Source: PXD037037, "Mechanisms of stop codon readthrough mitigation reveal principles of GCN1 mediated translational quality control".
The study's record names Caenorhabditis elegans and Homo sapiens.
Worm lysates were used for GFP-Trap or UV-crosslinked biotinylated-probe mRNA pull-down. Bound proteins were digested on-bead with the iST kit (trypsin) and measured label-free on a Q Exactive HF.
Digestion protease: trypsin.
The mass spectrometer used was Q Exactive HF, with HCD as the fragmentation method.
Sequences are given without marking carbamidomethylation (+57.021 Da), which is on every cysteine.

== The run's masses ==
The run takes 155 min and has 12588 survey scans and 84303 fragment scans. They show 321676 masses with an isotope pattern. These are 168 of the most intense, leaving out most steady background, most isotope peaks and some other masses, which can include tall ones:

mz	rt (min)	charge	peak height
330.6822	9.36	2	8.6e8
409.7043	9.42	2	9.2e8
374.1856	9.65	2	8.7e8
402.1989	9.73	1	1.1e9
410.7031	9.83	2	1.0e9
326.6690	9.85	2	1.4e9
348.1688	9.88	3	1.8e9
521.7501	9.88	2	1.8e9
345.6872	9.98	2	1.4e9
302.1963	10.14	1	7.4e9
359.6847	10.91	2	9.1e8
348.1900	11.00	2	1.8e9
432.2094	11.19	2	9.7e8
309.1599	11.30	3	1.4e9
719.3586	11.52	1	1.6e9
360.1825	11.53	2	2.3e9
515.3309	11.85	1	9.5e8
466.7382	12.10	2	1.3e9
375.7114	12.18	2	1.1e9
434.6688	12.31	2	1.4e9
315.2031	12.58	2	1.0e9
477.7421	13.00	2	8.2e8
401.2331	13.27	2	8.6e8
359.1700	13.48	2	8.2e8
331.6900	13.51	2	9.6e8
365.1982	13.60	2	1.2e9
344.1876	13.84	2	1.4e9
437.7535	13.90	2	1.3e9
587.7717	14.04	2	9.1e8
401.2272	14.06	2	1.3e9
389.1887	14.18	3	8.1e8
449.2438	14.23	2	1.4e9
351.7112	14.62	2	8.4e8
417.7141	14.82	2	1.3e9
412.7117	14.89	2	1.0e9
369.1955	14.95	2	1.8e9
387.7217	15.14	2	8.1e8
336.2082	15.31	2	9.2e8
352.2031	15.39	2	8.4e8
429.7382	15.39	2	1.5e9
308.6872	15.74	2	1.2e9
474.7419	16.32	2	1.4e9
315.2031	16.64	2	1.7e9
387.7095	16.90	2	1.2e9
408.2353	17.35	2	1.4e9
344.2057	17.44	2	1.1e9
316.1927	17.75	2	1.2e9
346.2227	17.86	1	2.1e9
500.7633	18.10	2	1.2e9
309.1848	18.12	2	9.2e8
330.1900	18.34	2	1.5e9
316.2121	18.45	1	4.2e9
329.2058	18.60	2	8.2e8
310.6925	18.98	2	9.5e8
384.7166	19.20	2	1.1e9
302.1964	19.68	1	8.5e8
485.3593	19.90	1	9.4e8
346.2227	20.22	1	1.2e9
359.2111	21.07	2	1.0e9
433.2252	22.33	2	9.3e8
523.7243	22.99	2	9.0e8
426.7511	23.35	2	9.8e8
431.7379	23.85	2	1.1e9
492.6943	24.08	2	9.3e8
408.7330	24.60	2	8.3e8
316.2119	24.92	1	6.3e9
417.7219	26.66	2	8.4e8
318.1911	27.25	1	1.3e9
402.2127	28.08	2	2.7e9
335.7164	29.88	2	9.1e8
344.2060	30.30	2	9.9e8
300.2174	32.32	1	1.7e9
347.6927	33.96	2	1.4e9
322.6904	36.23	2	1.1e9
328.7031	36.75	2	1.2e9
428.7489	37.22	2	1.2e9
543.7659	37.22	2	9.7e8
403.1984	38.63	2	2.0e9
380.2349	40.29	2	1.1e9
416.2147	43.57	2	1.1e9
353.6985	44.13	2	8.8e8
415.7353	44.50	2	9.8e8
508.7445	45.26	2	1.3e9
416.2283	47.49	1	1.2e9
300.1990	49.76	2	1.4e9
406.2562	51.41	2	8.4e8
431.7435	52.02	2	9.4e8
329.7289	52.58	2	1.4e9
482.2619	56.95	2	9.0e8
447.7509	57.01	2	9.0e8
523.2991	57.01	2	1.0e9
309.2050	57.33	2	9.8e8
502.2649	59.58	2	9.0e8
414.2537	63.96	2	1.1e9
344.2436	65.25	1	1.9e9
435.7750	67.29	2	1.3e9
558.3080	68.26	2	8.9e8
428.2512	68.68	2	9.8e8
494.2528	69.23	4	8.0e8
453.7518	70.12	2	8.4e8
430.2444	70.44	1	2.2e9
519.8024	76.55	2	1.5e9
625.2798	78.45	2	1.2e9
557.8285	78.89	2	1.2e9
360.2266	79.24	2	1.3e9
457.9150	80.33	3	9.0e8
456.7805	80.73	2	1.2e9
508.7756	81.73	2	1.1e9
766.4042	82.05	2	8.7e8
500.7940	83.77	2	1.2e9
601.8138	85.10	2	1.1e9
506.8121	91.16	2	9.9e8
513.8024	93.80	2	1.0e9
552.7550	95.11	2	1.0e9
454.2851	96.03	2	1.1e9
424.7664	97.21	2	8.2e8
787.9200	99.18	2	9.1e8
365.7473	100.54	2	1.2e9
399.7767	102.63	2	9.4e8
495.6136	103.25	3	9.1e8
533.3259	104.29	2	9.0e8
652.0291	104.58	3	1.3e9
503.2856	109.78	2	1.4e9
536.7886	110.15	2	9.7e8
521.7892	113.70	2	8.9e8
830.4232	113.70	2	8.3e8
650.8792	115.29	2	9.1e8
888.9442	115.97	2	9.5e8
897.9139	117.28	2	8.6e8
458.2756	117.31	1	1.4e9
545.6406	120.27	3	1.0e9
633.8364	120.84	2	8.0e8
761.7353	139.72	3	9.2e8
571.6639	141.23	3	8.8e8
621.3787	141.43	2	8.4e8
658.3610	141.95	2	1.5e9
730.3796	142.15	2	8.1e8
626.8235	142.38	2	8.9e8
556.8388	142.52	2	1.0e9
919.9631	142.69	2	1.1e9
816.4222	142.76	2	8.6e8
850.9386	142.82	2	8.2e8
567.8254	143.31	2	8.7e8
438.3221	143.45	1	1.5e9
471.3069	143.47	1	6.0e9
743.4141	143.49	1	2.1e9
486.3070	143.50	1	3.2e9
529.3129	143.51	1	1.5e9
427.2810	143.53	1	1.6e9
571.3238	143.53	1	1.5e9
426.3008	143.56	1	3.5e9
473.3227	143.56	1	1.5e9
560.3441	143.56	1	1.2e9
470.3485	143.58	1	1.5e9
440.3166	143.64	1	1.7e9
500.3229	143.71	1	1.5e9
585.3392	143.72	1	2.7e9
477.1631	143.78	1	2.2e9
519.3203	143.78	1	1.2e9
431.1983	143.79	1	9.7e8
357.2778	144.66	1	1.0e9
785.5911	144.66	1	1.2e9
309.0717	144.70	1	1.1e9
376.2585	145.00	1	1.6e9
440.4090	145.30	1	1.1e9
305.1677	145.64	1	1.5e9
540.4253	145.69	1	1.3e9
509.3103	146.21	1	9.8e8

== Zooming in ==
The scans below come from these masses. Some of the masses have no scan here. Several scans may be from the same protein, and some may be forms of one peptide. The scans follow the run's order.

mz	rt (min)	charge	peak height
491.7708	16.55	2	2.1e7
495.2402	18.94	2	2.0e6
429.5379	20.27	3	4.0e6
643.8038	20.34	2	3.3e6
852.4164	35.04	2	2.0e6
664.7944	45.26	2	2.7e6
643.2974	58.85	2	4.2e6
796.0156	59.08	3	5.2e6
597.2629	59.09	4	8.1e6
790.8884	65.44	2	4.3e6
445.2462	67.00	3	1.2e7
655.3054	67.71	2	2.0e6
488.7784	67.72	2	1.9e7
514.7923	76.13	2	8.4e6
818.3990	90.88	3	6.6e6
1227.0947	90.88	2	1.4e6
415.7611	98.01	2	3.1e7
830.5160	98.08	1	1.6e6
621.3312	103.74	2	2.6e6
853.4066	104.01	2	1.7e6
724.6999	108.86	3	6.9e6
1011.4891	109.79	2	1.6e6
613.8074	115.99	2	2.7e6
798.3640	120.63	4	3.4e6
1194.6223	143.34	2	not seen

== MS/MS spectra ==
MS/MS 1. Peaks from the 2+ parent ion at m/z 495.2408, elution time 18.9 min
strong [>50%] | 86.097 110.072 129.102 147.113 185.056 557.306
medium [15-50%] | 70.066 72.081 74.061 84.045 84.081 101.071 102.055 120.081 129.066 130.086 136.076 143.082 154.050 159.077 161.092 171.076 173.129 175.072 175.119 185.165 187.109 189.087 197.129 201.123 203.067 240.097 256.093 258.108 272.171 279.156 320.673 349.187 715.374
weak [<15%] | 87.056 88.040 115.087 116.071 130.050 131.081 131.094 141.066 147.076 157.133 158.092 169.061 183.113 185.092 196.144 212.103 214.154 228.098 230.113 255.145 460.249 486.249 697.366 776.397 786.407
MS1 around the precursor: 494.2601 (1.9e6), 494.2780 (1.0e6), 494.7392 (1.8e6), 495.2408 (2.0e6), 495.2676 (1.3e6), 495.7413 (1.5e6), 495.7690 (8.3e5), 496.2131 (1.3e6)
Ions assigned:
- 175.119: y1 +R
- 272.171: y2 +P
- 460.249: y4 +ST
- 557.306: y5 +P
- 279.156: y5^2
- 715.374: y7 +GT
- 786.407: y8 +A
- 203.067: b2 +DS
- 158.092: y1-NH3
- 255.145: y2-NH3
- 320.673: y6-H2O^2
- 697.366: y7-H2O
- 349.187: y7-H2O^2
- 185.056: b2-H2O
- 256.093: b3-H2O
- 88.040: a1
- 175.072: a2
- 212.103: int. AGT-H2O
- 230.113: int. AGT
- 70.066: immonium P
- 74.061: immonium T
Possible sequences: {"DSAGTPSTPR selected as M+1": "99%"}

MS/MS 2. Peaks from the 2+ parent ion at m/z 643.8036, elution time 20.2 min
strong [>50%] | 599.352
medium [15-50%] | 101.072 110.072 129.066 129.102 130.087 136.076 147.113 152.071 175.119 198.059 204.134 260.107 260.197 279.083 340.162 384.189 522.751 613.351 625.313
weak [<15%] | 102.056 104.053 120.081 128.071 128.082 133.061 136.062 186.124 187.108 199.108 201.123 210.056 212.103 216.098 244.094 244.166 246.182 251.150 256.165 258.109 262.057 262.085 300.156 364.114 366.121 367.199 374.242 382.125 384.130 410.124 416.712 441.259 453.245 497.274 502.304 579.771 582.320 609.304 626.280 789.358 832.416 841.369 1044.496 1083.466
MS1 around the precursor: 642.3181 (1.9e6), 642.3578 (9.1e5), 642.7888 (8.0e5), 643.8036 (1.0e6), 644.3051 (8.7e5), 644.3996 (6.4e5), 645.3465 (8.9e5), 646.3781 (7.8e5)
Ions assigned:
- 147.113: y1 +K
- 204.134: y2 +G
- 832.416: y7
- 416.712: y7^2
- 1044.496: y9 +PD
- 522.751: y9^2
- 579.771: y10^2 +N
- 129.066: b2 +GA
- 340.162: b4 +NP
- 1083.466: b10
- 129.102: y1-H2O
- 130.087: y1-NH3
- 186.124: y2-H2O
- 187.108: y2-NH3
- 101.072: a2
- 102.056: immonium E
Possible sequences: {"GANPDLRDEDGK": "99%"}

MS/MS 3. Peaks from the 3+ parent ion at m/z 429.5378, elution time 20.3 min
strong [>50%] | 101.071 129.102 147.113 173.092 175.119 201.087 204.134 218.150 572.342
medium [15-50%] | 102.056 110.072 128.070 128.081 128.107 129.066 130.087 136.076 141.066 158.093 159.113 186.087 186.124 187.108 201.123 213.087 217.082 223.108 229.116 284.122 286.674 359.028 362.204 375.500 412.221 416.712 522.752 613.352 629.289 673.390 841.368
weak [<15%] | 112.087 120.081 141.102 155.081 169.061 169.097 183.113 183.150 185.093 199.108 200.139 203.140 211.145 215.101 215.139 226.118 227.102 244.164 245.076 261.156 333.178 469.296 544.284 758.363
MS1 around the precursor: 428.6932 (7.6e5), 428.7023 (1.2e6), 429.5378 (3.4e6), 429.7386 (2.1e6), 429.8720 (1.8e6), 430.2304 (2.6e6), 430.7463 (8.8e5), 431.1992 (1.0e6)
The same neutral mass as scan 2, at another charge and at about the same time. Shared peaks include that scan's b2, y1, y2, y7^2 and y9^2.
Ions assigned:
- 147.113: y1 +K
- 204.134: y2 +G
- 416.712: y7^2
- 522.752: y9^2 +PD
- 129.066: b2 +GA
- 129.102: y1-H2O
- 130.087: y1-NH3
- 186.124: y2-H2O
- 187.108: y2-NH3
- 101.071: a2
- 102.056: immonium E
- 112.087: immonium R-NH3
Possible sequences: {"GANPDLRDEDGK": "90%"}

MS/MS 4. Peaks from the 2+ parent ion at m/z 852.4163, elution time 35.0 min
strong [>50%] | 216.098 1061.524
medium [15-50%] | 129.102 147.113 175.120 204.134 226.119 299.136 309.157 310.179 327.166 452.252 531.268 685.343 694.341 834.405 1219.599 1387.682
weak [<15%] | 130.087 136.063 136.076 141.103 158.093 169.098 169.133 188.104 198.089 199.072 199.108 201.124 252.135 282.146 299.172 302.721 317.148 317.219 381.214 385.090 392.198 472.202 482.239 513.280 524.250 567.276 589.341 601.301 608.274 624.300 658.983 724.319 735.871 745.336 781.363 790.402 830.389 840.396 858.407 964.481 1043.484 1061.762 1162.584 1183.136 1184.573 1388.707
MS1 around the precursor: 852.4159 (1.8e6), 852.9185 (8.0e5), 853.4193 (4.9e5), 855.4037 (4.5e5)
Ions assigned:
- 147.113: y1 +K
- 204.134: y2 +G
- 317.219: y3 +I
- 589.341: y7
- 790.402: y10 +GGS
- 964.481: y12 +SS
- 1061.524: y13 +P
- 531.268: y13^2
- 1162.584: y14 +T
- 1219.599: y15 +G
- 1387.682: y17 +PA
- 694.341: y17^2
- 216.098: b2 +NT
- 317.148: b3 +T
- 129.102: y1-H2O
- 130.087: y1-NH3
- 601.301: y15-H2O^2
- 685.343: y17-H2O^2
- 735.871: y18-H2O^2
- 198.089: b2-H2O
- 199.072: b2-NH3
- 299.136: b3-H2O
- 524.250: b6-H2O
- 188.104: a2
- 141.103: int. PA-CO
- 169.098: int. PA
- 199.108: int. TP
- 226.119: int. PAG
- 299.172: int. GGAI
- 327.166: int. TPAG
Possible sequences: {"NTTPAGTPSSGGSSGGAIGK": "99%"}

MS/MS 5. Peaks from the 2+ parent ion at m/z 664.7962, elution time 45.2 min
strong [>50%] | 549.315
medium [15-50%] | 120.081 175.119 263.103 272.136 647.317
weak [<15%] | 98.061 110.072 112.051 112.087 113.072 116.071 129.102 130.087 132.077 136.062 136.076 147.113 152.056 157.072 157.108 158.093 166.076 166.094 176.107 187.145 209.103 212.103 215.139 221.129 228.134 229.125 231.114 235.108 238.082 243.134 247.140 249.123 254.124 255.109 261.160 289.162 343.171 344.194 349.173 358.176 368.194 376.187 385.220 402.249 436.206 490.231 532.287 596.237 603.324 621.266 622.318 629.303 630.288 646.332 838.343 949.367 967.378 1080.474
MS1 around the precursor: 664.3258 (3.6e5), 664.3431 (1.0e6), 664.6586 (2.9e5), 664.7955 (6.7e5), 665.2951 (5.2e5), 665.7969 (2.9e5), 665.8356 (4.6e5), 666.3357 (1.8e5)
Ions assigned:
- 147.113: y1 +K
- 349.173: y3 +SD
- 436.206: y4 +S
- 596.237: y5 +C
- 838.343: y7 +NQ
- 967.378: y8 +E
- 1080.474: y9 +L
- 249.123: b2 +FT
- 129.102: y1-H2O
- 130.087: y1-NH3
- 949.367: y8-H2O
- 231.114: b2-H2O
- 344.194: b3-H2O
- 221.129: a2
- 120.081: immonium F
Possible sequences: {"FTLENQCSSDK": "99%"}

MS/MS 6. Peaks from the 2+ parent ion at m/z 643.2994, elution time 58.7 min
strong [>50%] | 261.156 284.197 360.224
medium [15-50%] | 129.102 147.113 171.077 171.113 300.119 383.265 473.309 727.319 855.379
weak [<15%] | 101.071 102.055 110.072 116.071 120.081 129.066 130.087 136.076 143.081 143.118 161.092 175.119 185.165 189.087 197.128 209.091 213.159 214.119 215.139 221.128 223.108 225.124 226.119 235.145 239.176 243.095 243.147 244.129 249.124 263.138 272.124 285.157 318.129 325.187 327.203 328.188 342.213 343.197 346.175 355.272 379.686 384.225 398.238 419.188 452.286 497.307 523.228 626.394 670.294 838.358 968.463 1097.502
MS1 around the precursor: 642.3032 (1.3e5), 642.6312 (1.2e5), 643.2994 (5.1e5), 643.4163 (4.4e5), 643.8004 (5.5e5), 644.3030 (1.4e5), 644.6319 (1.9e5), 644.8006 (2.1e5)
Ions assigned:
- 175.119: y1 +R
- 523.228: y4 +CTS
- 670.294: y5 +F
- 727.319: y6 +G
- 855.379: y7 +Q
- 968.463: y8 +I
- 1097.502: y9 +E
- 189.087: b2 +ST
- 318.129: b3 +E
- 346.175: y3-NH3
- 838.358: y7-NH3
- 419.188: y7-H2O^2
- 171.077: b2-H2O
- 300.119: b3-H2O
- 161.092: a2
- 101.071: immonium Q
- 102.055: immonium E
- 120.081: immonium F
Possible sequences: {"STEIQGFCTSR": "99%"}

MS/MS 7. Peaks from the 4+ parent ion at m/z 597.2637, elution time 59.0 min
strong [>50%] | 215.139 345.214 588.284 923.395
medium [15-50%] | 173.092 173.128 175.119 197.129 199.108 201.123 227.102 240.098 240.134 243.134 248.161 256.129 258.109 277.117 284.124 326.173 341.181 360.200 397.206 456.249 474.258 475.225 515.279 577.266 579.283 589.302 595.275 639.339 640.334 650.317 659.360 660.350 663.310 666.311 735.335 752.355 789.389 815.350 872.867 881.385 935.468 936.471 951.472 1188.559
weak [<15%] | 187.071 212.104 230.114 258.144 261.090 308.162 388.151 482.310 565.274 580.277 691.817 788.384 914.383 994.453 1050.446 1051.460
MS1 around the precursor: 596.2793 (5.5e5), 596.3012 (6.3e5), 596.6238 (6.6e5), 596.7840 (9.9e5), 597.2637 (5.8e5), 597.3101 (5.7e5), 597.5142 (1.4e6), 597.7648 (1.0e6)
Ions assigned:
- 248.161: y2 +TK
- 345.214: y3 +P
- 474.258: y4 +E
- 752.355: y6 +YD
- 881.385: y7 +E
- 1188.559: y10 +GHL
- 663.310: y11^2 +H
- 691.817: y12^2 +G
- 735.335: y13^2 +S
- 815.350: y14^2 +C
- 872.867: y15^2 +D
- 923.395: y16^2 +T
- 284.124: b3 +GPE
- 456.249: y4-H2O
- 914.383: y16-H2O^2
- 256.129: a3
- 240.134: int. GSL-H2O
- 258.144: int. GSL
Possible sequences: {"GPEGSLTDCSGHGHLEYDEPTK": "99%"}

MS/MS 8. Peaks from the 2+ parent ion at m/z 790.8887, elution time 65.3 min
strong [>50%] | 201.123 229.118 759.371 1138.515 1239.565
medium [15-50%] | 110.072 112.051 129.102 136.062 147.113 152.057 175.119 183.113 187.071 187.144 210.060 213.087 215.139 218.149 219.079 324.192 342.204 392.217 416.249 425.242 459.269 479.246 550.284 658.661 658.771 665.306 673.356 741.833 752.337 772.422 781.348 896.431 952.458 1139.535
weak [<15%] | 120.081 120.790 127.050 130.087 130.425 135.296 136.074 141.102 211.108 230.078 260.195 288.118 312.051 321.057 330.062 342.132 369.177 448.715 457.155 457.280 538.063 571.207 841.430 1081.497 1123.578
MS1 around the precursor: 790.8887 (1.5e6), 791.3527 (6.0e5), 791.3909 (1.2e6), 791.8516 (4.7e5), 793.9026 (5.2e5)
Ions assigned:
- 147.113: y1 +K
- 218.149: y2 +A
- 392.217: y4 +SS
- 479.246: y5 +S
- 550.284: y6 +A
- 665.306: y7 +D
- 752.337: y8 +S
- 952.458: y10 +SL
- 1081.497: y11 +E
- 1138.515: y12 +G
- 1239.565: y13 +T
- 229.118: b2 +EV
- 342.204: b3 +I
- 129.102: y1-H2O
- 130.087: y1-NH3
- 211.108: b2-H2O
- 324.192: b3-H2O
- 425.242: b4-H2O
- 201.123: a2
- 187.071: int. GE
- 187.144: int. IT-CO
- 215.139: int. IT
- 288.118: int. TGE
Possible sequences: {"EVITGESLSDASSSAK": "99%"}

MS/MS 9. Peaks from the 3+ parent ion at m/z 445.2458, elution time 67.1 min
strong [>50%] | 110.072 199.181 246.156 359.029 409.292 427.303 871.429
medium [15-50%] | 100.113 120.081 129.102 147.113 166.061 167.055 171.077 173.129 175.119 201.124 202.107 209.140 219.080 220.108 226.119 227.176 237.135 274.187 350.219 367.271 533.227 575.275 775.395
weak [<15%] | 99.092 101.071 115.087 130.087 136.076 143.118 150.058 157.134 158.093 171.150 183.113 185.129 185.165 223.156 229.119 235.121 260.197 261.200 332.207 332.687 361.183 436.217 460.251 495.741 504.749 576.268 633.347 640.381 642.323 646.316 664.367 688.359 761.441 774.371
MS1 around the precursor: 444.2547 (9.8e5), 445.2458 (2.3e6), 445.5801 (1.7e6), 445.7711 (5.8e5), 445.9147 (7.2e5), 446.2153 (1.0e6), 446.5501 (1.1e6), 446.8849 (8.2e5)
Ions assigned:
- 175.119: y1 +R
- 246.156: y2 +A
- 361.183: y3 +D
- 533.227: y5 +GD
- 646.316: y6 +I
- 774.371: y7 +Q
- 871.429: y8 +P
- 436.217: y8^2
- 504.749: y9^2 +H
- 227.176: b2 +LL
- 158.093: y1-NH3
- 495.741: y9-H2O^2
- 199.181: a2
- 350.219: int. LVH
- 101.071: immonium Q
- 110.072: immonium H
Possible sequences: {"LLVHPQIGDDAR": "99%"}

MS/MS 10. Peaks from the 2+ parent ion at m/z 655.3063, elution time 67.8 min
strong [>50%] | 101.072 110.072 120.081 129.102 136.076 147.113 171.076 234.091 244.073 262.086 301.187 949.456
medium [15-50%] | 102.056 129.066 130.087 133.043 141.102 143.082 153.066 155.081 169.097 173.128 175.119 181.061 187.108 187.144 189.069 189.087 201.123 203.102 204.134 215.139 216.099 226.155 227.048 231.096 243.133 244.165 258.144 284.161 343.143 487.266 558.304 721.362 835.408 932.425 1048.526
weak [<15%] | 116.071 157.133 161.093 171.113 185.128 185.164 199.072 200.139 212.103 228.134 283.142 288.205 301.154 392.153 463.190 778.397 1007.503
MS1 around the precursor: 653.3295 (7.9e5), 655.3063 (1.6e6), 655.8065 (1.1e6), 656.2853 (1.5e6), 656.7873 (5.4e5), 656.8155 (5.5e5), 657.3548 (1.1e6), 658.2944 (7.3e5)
Ions assigned:
- 147.113: y1 +K
- 244.165: y2 +P
- 301.187: y3 +G
- 487.266: y4 +W
- 558.304: y5 +A
- 721.362: y6 +Y
- 835.408: y7 +N
- 949.456: y8 +N
- 1048.526: y9 +V
- 262.086: b2 +CT
- 129.102: y1-H2O
- 130.087: y1-NH3
- 226.155: y2-H2O
- 284.161: y3-NH3
- 932.425: y8-NH3
- 244.073: b2-H2O
- 343.143: b3-H2O
- 133.043: a1
- 234.091: a2
- 155.081: int. GP
- 173.128: int. TV-CO
- 201.123: int. TV
- 136.076: immonium Y
Possible sequences: {"CTVNNYAWGPK": "99%"}

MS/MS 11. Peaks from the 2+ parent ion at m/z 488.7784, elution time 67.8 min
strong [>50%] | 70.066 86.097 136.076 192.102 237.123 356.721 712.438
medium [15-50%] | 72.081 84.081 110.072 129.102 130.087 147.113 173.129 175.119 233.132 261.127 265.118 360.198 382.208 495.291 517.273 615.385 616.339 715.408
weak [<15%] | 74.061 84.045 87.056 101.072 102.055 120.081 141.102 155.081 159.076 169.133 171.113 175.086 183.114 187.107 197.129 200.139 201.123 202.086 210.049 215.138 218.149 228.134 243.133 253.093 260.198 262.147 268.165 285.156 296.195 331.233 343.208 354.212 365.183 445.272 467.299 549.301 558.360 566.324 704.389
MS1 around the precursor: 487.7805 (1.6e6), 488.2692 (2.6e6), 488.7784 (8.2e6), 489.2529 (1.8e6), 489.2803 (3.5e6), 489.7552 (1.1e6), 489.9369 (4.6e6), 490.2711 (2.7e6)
Ions assigned:
- 147.113: y1 +K
- 218.149: y2 +A
- 331.233: y3 +I
- 445.272: y4 +N
- 558.360: y5 +L
- 615.385: y6 +G
- 712.438: y7 +P
- 356.721: y7^2
- 265.118: b2 +YT
- 129.102: y1-H2O
- 130.087: y1-NH3
- 200.139: y2-H2O
- 201.123: y2-NH3
- 237.123: a2
- 155.081: int. PG
- 171.113: int. GL
- 228.134: int. LN
- 268.165: int. PGL
- 285.156: int. GLN
- 382.208: int. PGLN
- 495.291: int. PGLNI
- 70.066: immonium P
- 74.061: immonium T
- 84.081: immonium K-NH3
- 86.097: immonium L/I
- 87.056: immonium N
- 136.076: immonium Y
Possible sequences: {"YTPGLNIAK": "99%"}

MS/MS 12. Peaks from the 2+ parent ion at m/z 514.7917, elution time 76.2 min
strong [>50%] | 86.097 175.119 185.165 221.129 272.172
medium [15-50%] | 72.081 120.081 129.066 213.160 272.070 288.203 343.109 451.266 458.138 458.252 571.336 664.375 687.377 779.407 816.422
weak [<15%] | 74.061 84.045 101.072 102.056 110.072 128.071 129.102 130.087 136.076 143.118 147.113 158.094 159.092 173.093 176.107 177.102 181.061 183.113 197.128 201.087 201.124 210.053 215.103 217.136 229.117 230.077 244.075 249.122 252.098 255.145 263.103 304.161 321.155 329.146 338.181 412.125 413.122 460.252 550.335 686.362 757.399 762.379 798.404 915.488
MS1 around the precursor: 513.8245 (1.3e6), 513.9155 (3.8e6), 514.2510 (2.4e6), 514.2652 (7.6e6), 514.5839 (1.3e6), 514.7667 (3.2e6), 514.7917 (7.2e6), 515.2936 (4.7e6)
Ions assigned:
- 175.119: y1 +R
- 288.203: y2 +L
- 460.252: y4 +GD
- 687.377: y6 +NI
- 816.422: y7 +E
- 915.488: y8 +V
- 458.252: y8^2
- 213.160: b2 +IV
- 158.094: y1-NH3
- 798.404: y7-H2O
- 185.165: a2
- 72.081: immonium V
- 84.045: immonium E-H2O
- 86.097: immonium L/I
- 102.056: immonium E
Possible sequences: {"IVENIGDLR": "99%"}

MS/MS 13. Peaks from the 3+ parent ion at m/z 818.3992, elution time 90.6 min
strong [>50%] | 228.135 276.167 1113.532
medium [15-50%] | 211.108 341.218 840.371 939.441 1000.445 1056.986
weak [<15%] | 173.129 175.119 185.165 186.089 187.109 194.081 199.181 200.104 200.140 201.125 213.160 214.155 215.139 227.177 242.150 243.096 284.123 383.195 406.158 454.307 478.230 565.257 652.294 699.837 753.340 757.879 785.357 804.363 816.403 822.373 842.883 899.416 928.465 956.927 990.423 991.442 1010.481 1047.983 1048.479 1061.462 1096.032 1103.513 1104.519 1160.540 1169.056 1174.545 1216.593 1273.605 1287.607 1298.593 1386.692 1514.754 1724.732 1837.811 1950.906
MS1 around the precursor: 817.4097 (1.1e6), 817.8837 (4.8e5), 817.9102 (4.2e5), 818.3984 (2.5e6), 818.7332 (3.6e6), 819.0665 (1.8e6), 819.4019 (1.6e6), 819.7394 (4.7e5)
Ions assigned:
- 175.119: y1 +R
- 276.167: y2 +T
- 478.230: y4 +SD
- 565.257: y5 +S
- 652.294: y6 +S
- 753.340: y7 +T
- 840.371: y8 +S
- 939.441: y9 +V
- 1010.481: y10 +A
- 1298.593: y13 +SSN
- 785.357: y15^2 +RD
- 842.883: y16^2 +D
- 899.416: y17^2 +L
- 956.927: y18^2 +D
- 1000.445: y19^2 +S
- 1056.986: y20^2 +I
- 1113.532: y21^2 +I
- 228.135: b2 +VQ
- 341.218: b3 +I
- 454.307: b4 +I
- 1514.754: b14
- 757.879: b14^2
- 822.373: y8-H2O
- 991.442: y19-H2O^2
- 1047.983: y20-H2O^2
- 1048.479: y20-NH3^2
- 1104.519: y21-H2O^2
- 1169.056: y22-NH3^2
- 211.108: b2-NH3
- 200.140: a2
- 173.129: int. IS-CO
- 186.089: int. NA
- 187.109: int. VS
- 199.181: int. II-CO
- 201.125: int. IS
- 214.155: int. QI-CO
- 227.177: int. II
- 242.150: int. QI
Possible sequences: {"VQIISDLDRDSSNAVSTSSSDTR": "99%"}

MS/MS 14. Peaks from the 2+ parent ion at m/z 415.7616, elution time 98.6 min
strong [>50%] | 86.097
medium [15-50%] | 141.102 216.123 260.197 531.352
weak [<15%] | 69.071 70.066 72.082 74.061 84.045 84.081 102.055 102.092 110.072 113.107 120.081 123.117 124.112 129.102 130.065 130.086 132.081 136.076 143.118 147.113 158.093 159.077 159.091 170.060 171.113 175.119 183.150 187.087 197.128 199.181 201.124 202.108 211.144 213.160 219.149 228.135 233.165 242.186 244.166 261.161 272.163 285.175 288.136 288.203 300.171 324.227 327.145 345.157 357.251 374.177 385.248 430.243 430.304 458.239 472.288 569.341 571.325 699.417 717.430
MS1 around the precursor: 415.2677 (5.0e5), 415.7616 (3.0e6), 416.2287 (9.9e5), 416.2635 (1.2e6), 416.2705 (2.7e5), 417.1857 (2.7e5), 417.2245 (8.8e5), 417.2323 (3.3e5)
Ions assigned:
- 147.113: y1 +K
- 260.197: y2 +L
- 430.304: y4 +GI
- 531.352: y5 +T
- 717.430: y6 +W
- 300.171: b2 +IW
- 458.239: b4 +TG
- 571.325: b5 +I
- 129.102: y1-H2O
- 130.086: y1-NH3
- 242.186: y2-H2O
- 699.417: y6-H2O
- 430.243: a4
- 143.118: int. GI-CO
- 159.077: int. TG
- 171.113: int. GI
- 272.163: int. TGI
- 288.136: int. WT
- 327.145: int. WTG-H2O
- 345.157: int. WTG
- 385.248: int. TGIL
- 74.061: immonium T
- 84.081: immonium K-NH3
- 86.097: immonium L/I
- 159.091: immonium W
Possible sequences: {"IWTGILK": "99%"}

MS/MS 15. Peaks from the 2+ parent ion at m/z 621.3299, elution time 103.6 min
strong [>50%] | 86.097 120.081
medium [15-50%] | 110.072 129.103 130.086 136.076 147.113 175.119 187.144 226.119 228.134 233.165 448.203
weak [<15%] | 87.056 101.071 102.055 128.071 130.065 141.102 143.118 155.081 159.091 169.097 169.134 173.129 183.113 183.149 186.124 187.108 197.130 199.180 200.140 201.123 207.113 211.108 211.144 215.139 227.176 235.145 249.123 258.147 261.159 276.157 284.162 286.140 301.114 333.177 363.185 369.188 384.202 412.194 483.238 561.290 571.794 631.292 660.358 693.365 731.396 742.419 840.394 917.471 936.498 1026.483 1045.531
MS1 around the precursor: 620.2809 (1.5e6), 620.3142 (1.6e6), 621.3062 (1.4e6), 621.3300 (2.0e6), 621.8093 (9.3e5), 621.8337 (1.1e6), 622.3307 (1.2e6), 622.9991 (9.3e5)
Ions assigned:
- 147.113: y1 +K
- 276.157: y2 +E
- 333.177: y3 +G
- 448.203: y4 +N(+0.98)
- 561.290: y5 +L
- 660.358: y6 +V
- 731.396: y7 +A
- 917.471: y8 +W
- 1045.531: y10 +GA
- 571.794: y11^2 +P
- 197.130: b2 +VP
- 129.103: y1-H2O
- 130.086: y1-NH3
- 258.147: y2-H2O
- 169.134: a2
- 226.119: int. PGA
- 286.140: int. LN(+0.98)G
- 483.238: int. PGAWA
- 86.097: immonium L/I
- 102.055: immonium E
- 159.091: immonium W
Possible sequences: {"VPGAWAVLN(+0.98)GEK": "99%"}

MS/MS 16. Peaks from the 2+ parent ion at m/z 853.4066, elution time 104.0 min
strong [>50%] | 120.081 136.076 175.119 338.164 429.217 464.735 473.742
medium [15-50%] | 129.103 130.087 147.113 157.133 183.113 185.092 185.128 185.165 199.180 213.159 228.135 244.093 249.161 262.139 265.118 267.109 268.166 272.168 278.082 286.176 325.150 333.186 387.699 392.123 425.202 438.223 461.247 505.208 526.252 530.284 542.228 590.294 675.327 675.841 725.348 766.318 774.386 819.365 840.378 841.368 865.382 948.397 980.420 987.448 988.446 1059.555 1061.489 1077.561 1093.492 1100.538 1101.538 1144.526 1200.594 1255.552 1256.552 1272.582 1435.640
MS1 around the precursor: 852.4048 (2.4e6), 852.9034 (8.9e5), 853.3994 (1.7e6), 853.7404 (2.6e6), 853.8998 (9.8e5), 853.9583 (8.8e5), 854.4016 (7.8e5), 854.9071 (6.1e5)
Ions assigned:
- 175.119: y1 +R
- 766.318: y6
- 865.382: y7 +V
- 980.420: y8 +D
- 1093.492: y9 +L
- 1256.552: y10 +Y
- 185.128: b2 +AI
- 286.176: b3 +T
- 268.166: b3-H2O
- 157.133: a2
- 136.076: immonium Y
Possible sequences: {"AITYYLDVSNECTR selected as M+1": "95%"}

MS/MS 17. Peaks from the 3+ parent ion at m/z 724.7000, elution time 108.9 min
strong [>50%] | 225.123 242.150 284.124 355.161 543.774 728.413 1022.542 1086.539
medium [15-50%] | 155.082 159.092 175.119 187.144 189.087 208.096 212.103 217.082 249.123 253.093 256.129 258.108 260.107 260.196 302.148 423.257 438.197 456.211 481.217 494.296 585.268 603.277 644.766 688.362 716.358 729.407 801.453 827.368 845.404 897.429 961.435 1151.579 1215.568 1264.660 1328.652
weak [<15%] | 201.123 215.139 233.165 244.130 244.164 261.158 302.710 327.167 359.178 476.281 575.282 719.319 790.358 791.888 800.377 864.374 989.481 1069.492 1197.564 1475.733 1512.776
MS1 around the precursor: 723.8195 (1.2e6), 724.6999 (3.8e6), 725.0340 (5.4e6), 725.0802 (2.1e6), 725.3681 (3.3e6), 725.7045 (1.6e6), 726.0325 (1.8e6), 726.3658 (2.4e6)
Ions assigned:
- 260.196: y2 +LK
- 423.257: y3 +Y
- 494.296: y4 +A
- 728.413: y6 +PH
- 989.481: y8 +NM(+15.99)
- 543.774: y9^2 +P
- 1215.568: y10 +E
- 1328.652: y11 +L
- 1475.733: y12 +F
- 242.150: b2 +LQ
- 1086.539: b10
- 1022.542: y9-CH4SO
- 1151.579: y10-CH4SO
- 1197.564: y10-H2O
- 1264.660: y11-CH4SO
- 1512.776: y13-CH4SO
- 225.123: b2-NH3
- 258.108: int. GEA
- 284.124: int. PGE
- 355.161: int. PGEA
- 603.277: int. PGEATF
Possible sequences: {"LQPGEATFLEPNM(+15.99)PHAYLK": "99%"}

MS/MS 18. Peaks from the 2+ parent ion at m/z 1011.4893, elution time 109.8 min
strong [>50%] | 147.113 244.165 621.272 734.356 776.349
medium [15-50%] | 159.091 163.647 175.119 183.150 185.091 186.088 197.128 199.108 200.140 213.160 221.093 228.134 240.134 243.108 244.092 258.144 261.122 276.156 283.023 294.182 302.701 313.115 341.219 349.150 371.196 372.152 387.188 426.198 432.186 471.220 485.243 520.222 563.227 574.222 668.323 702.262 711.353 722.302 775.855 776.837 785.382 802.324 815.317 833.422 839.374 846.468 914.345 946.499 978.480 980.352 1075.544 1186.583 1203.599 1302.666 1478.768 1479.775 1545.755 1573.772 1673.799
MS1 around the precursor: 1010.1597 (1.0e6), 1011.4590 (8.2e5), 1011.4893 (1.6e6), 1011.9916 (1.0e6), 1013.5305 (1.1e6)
Ions assigned:
- 147.113: y1 +K
- 276.156: y2 +E
- 520.222: y4 +DE
- 621.272: y5 +T
- 734.356: y6 +L
- 833.422: y7 +V
- 946.499: y8 +L
- 1075.544: y9 +E
- 1203.599: y10 +Q
- 1302.666: y11 +V
- 1545.755: y13 +DQ
- 1673.799: y15 +GA
- 221.093: b2 +YG
- 349.150: b3 +Q
- 258.144: y2-H2O
- 387.188: y3-H2O
- 1186.583: y10-NH3
- 574.222: b6-H2O
- 802.324: b8-NH3
- 186.088: int. GQ
- 200.140: int. QV-CO
- 213.160: int. LV
- 228.134: int. QV
- 243.108: int. GQG
- 244.092: int. DQ
- 372.152: int. QGAD
- 471.220: int. DQVQ
Possible sequences: {"YGQGADQVQELVLTDEEK": "99%"}

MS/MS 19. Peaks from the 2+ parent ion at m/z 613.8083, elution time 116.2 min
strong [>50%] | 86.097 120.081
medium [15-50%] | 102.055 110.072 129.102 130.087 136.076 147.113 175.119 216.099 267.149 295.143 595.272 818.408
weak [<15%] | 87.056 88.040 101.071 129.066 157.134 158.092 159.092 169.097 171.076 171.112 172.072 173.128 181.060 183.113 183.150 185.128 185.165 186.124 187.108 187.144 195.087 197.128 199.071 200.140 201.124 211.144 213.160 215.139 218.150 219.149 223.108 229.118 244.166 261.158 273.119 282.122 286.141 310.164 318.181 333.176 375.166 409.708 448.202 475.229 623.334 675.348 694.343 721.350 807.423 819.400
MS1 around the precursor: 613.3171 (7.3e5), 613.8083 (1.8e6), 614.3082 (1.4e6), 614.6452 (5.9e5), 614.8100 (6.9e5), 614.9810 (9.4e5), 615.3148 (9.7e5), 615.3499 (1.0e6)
Ions assigned:
- 147.113: y1 +K
- 218.150: y2 +A
- 333.176: y3 +D
- 448.202: y4 +D
- 595.272: y5 +F
- 694.343: y6 +V
- 807.423: y7 +L
- 216.099: b2 +TN
- 273.119: b3 +G
- 129.102: y1-H2O
- 130.087: y1-NH3
- 200.140: y2-H2O
- 201.124: y2-NH3
- 199.071: b2-NH3
- 318.181: int. GFL
- 86.097: immonium L/I
- 87.056: immonium N
- 88.040: immonium D
- 120.081: immonium F
Possible sequences: {"TNGFLVFDDAK": "99%"}

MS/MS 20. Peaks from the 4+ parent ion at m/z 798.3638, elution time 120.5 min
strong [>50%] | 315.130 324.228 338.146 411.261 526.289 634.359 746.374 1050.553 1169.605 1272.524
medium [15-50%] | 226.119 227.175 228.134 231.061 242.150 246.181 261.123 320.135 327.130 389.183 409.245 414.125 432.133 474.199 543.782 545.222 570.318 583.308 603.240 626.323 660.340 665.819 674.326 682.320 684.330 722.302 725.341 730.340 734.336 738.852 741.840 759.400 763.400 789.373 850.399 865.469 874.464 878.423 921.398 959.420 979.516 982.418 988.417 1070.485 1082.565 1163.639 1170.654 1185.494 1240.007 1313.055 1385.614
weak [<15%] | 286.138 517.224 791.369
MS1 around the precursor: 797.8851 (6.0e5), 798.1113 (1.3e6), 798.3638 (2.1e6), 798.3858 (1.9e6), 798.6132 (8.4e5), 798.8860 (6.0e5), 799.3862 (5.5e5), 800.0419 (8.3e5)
Ions assigned: no ion series assigned
Possible sequences: no reliable match

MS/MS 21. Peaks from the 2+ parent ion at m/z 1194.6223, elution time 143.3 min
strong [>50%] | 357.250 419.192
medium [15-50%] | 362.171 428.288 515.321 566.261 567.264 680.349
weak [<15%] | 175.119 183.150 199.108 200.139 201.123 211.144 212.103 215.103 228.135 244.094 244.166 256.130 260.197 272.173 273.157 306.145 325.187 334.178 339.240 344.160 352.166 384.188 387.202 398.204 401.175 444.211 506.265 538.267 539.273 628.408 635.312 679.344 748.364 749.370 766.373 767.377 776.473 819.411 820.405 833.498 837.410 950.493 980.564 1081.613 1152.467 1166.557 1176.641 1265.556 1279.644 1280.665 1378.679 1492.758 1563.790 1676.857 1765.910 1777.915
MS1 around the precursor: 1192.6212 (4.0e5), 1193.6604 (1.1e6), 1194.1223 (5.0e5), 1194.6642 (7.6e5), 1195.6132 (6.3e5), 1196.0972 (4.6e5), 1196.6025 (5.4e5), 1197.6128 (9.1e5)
Ions assigned:
- 260.197: y2 +IK
- 506.265: y4 +MD
- 635.312: y5 +E
- 837.410: y7 +TT
- 950.493: y8 +L
- 1166.557: y10 +TD
- 1279.644: y11 +L
- 1492.758: y13 +NV
- 1563.790: y14 +A
- 1676.857: y15 +L
- 1777.915: y16 +T
- 228.135: b2 +NL
- 325.187: b3 +P
- 200.139: a2
Possible sequences: {"NLPTGQTLANVLTDLTTEMDIK": "90%"}

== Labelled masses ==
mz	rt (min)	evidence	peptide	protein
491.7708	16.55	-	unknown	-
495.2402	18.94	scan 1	DSAGTPSTPR selected as M+1	hecd-1
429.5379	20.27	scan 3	GANPDLRDEDGK	hecd-1 (or a close relative)
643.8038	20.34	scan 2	GANPDLRDEDGK	hecd-1 (or a close relative)
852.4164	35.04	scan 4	NTTPAGTPSSGGSSGGAIGK	hecd-1
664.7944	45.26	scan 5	FTLENQCSSDK	kola-5
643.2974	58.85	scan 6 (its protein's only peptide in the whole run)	STEIQGFCTSR	Collagen alpha-5(IV) chain (O61209) (rests on one peptide)
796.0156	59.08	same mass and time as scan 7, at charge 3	GPEGSLTDCSGHGHLEYDEPTK	kola-5
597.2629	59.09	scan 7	GPEGSLTDCSGHGHLEYDEPTK	kola-5
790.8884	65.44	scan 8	EVITGESLSDASSSAK	hecd-1
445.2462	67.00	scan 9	LLVHPQIGDDAR	hecd-1
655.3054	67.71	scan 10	CTVNNYAWGPK	ZK632.4
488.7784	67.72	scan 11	YTPGLNIAK	kola-5
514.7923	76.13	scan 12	IVENIGDLR	hecd-1
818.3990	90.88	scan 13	VQIISDLDRDSSNAVSTSSSDTR	kola-5
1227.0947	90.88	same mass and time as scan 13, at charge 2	VQIISDLDRDSSNAVSTSSSDTR	kola-5
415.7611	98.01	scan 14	IWTGILK	alh-3
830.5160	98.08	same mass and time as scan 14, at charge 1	IWTGILK	alh-3
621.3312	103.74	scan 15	VPGAWAVLN(+0.98)GEK	alh-3
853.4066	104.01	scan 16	AITYYLDVSNECTR selected as M+1	hecd-1
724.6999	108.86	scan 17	LQPGEATFLEPNM(+15.99)PHAYLK	ZK632.4
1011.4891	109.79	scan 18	YGQGADQVQELVLTDEEK	alh-3
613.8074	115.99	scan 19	TNGFLVFDDAK	kola-5
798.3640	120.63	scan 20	unknown	-
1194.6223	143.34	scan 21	NLPTGQTLANVLTDLTTEMDIK	kola-5

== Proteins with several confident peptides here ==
- Scans 1, 2, 3, 4, 8, 9, 12 and 16: 7 peptides of E3 ubiquitin-protein ligase hecd-1 (hecd-1, V6CLA2). These scans cover residues 77-90, 429-440, 532-540, 1576-1595, 1701-1710, 1806-1821 and 2366-2377 of its 2648 residues. 1 of the peptides could also come from a close relative.
- Scans 5, 7, 11, 13, 19 and 21: 6 peptides of EGF-like domain-containing protein (kola-5, Q9XUF9). These scans cover residues 630-651, 955-965, 1068-1089, 1135-1145, 1405-1427 and 1473-1481 of its 1566 residues.
- Scans 10 and 17: 2 peptides of Probable mannose-6-phosphate isomerase (ZK632.4, P34650). These scans cover residues 7-17 and 245-263 of its 416 residues.
- Scans 14, 15 and 18: 3 peptides of 10-formyltetrahydrofolate dehydrogenase (alh-3, G5ECV9). These scans cover residues 238-249, 314-331 and 340-346 of its 908 residues.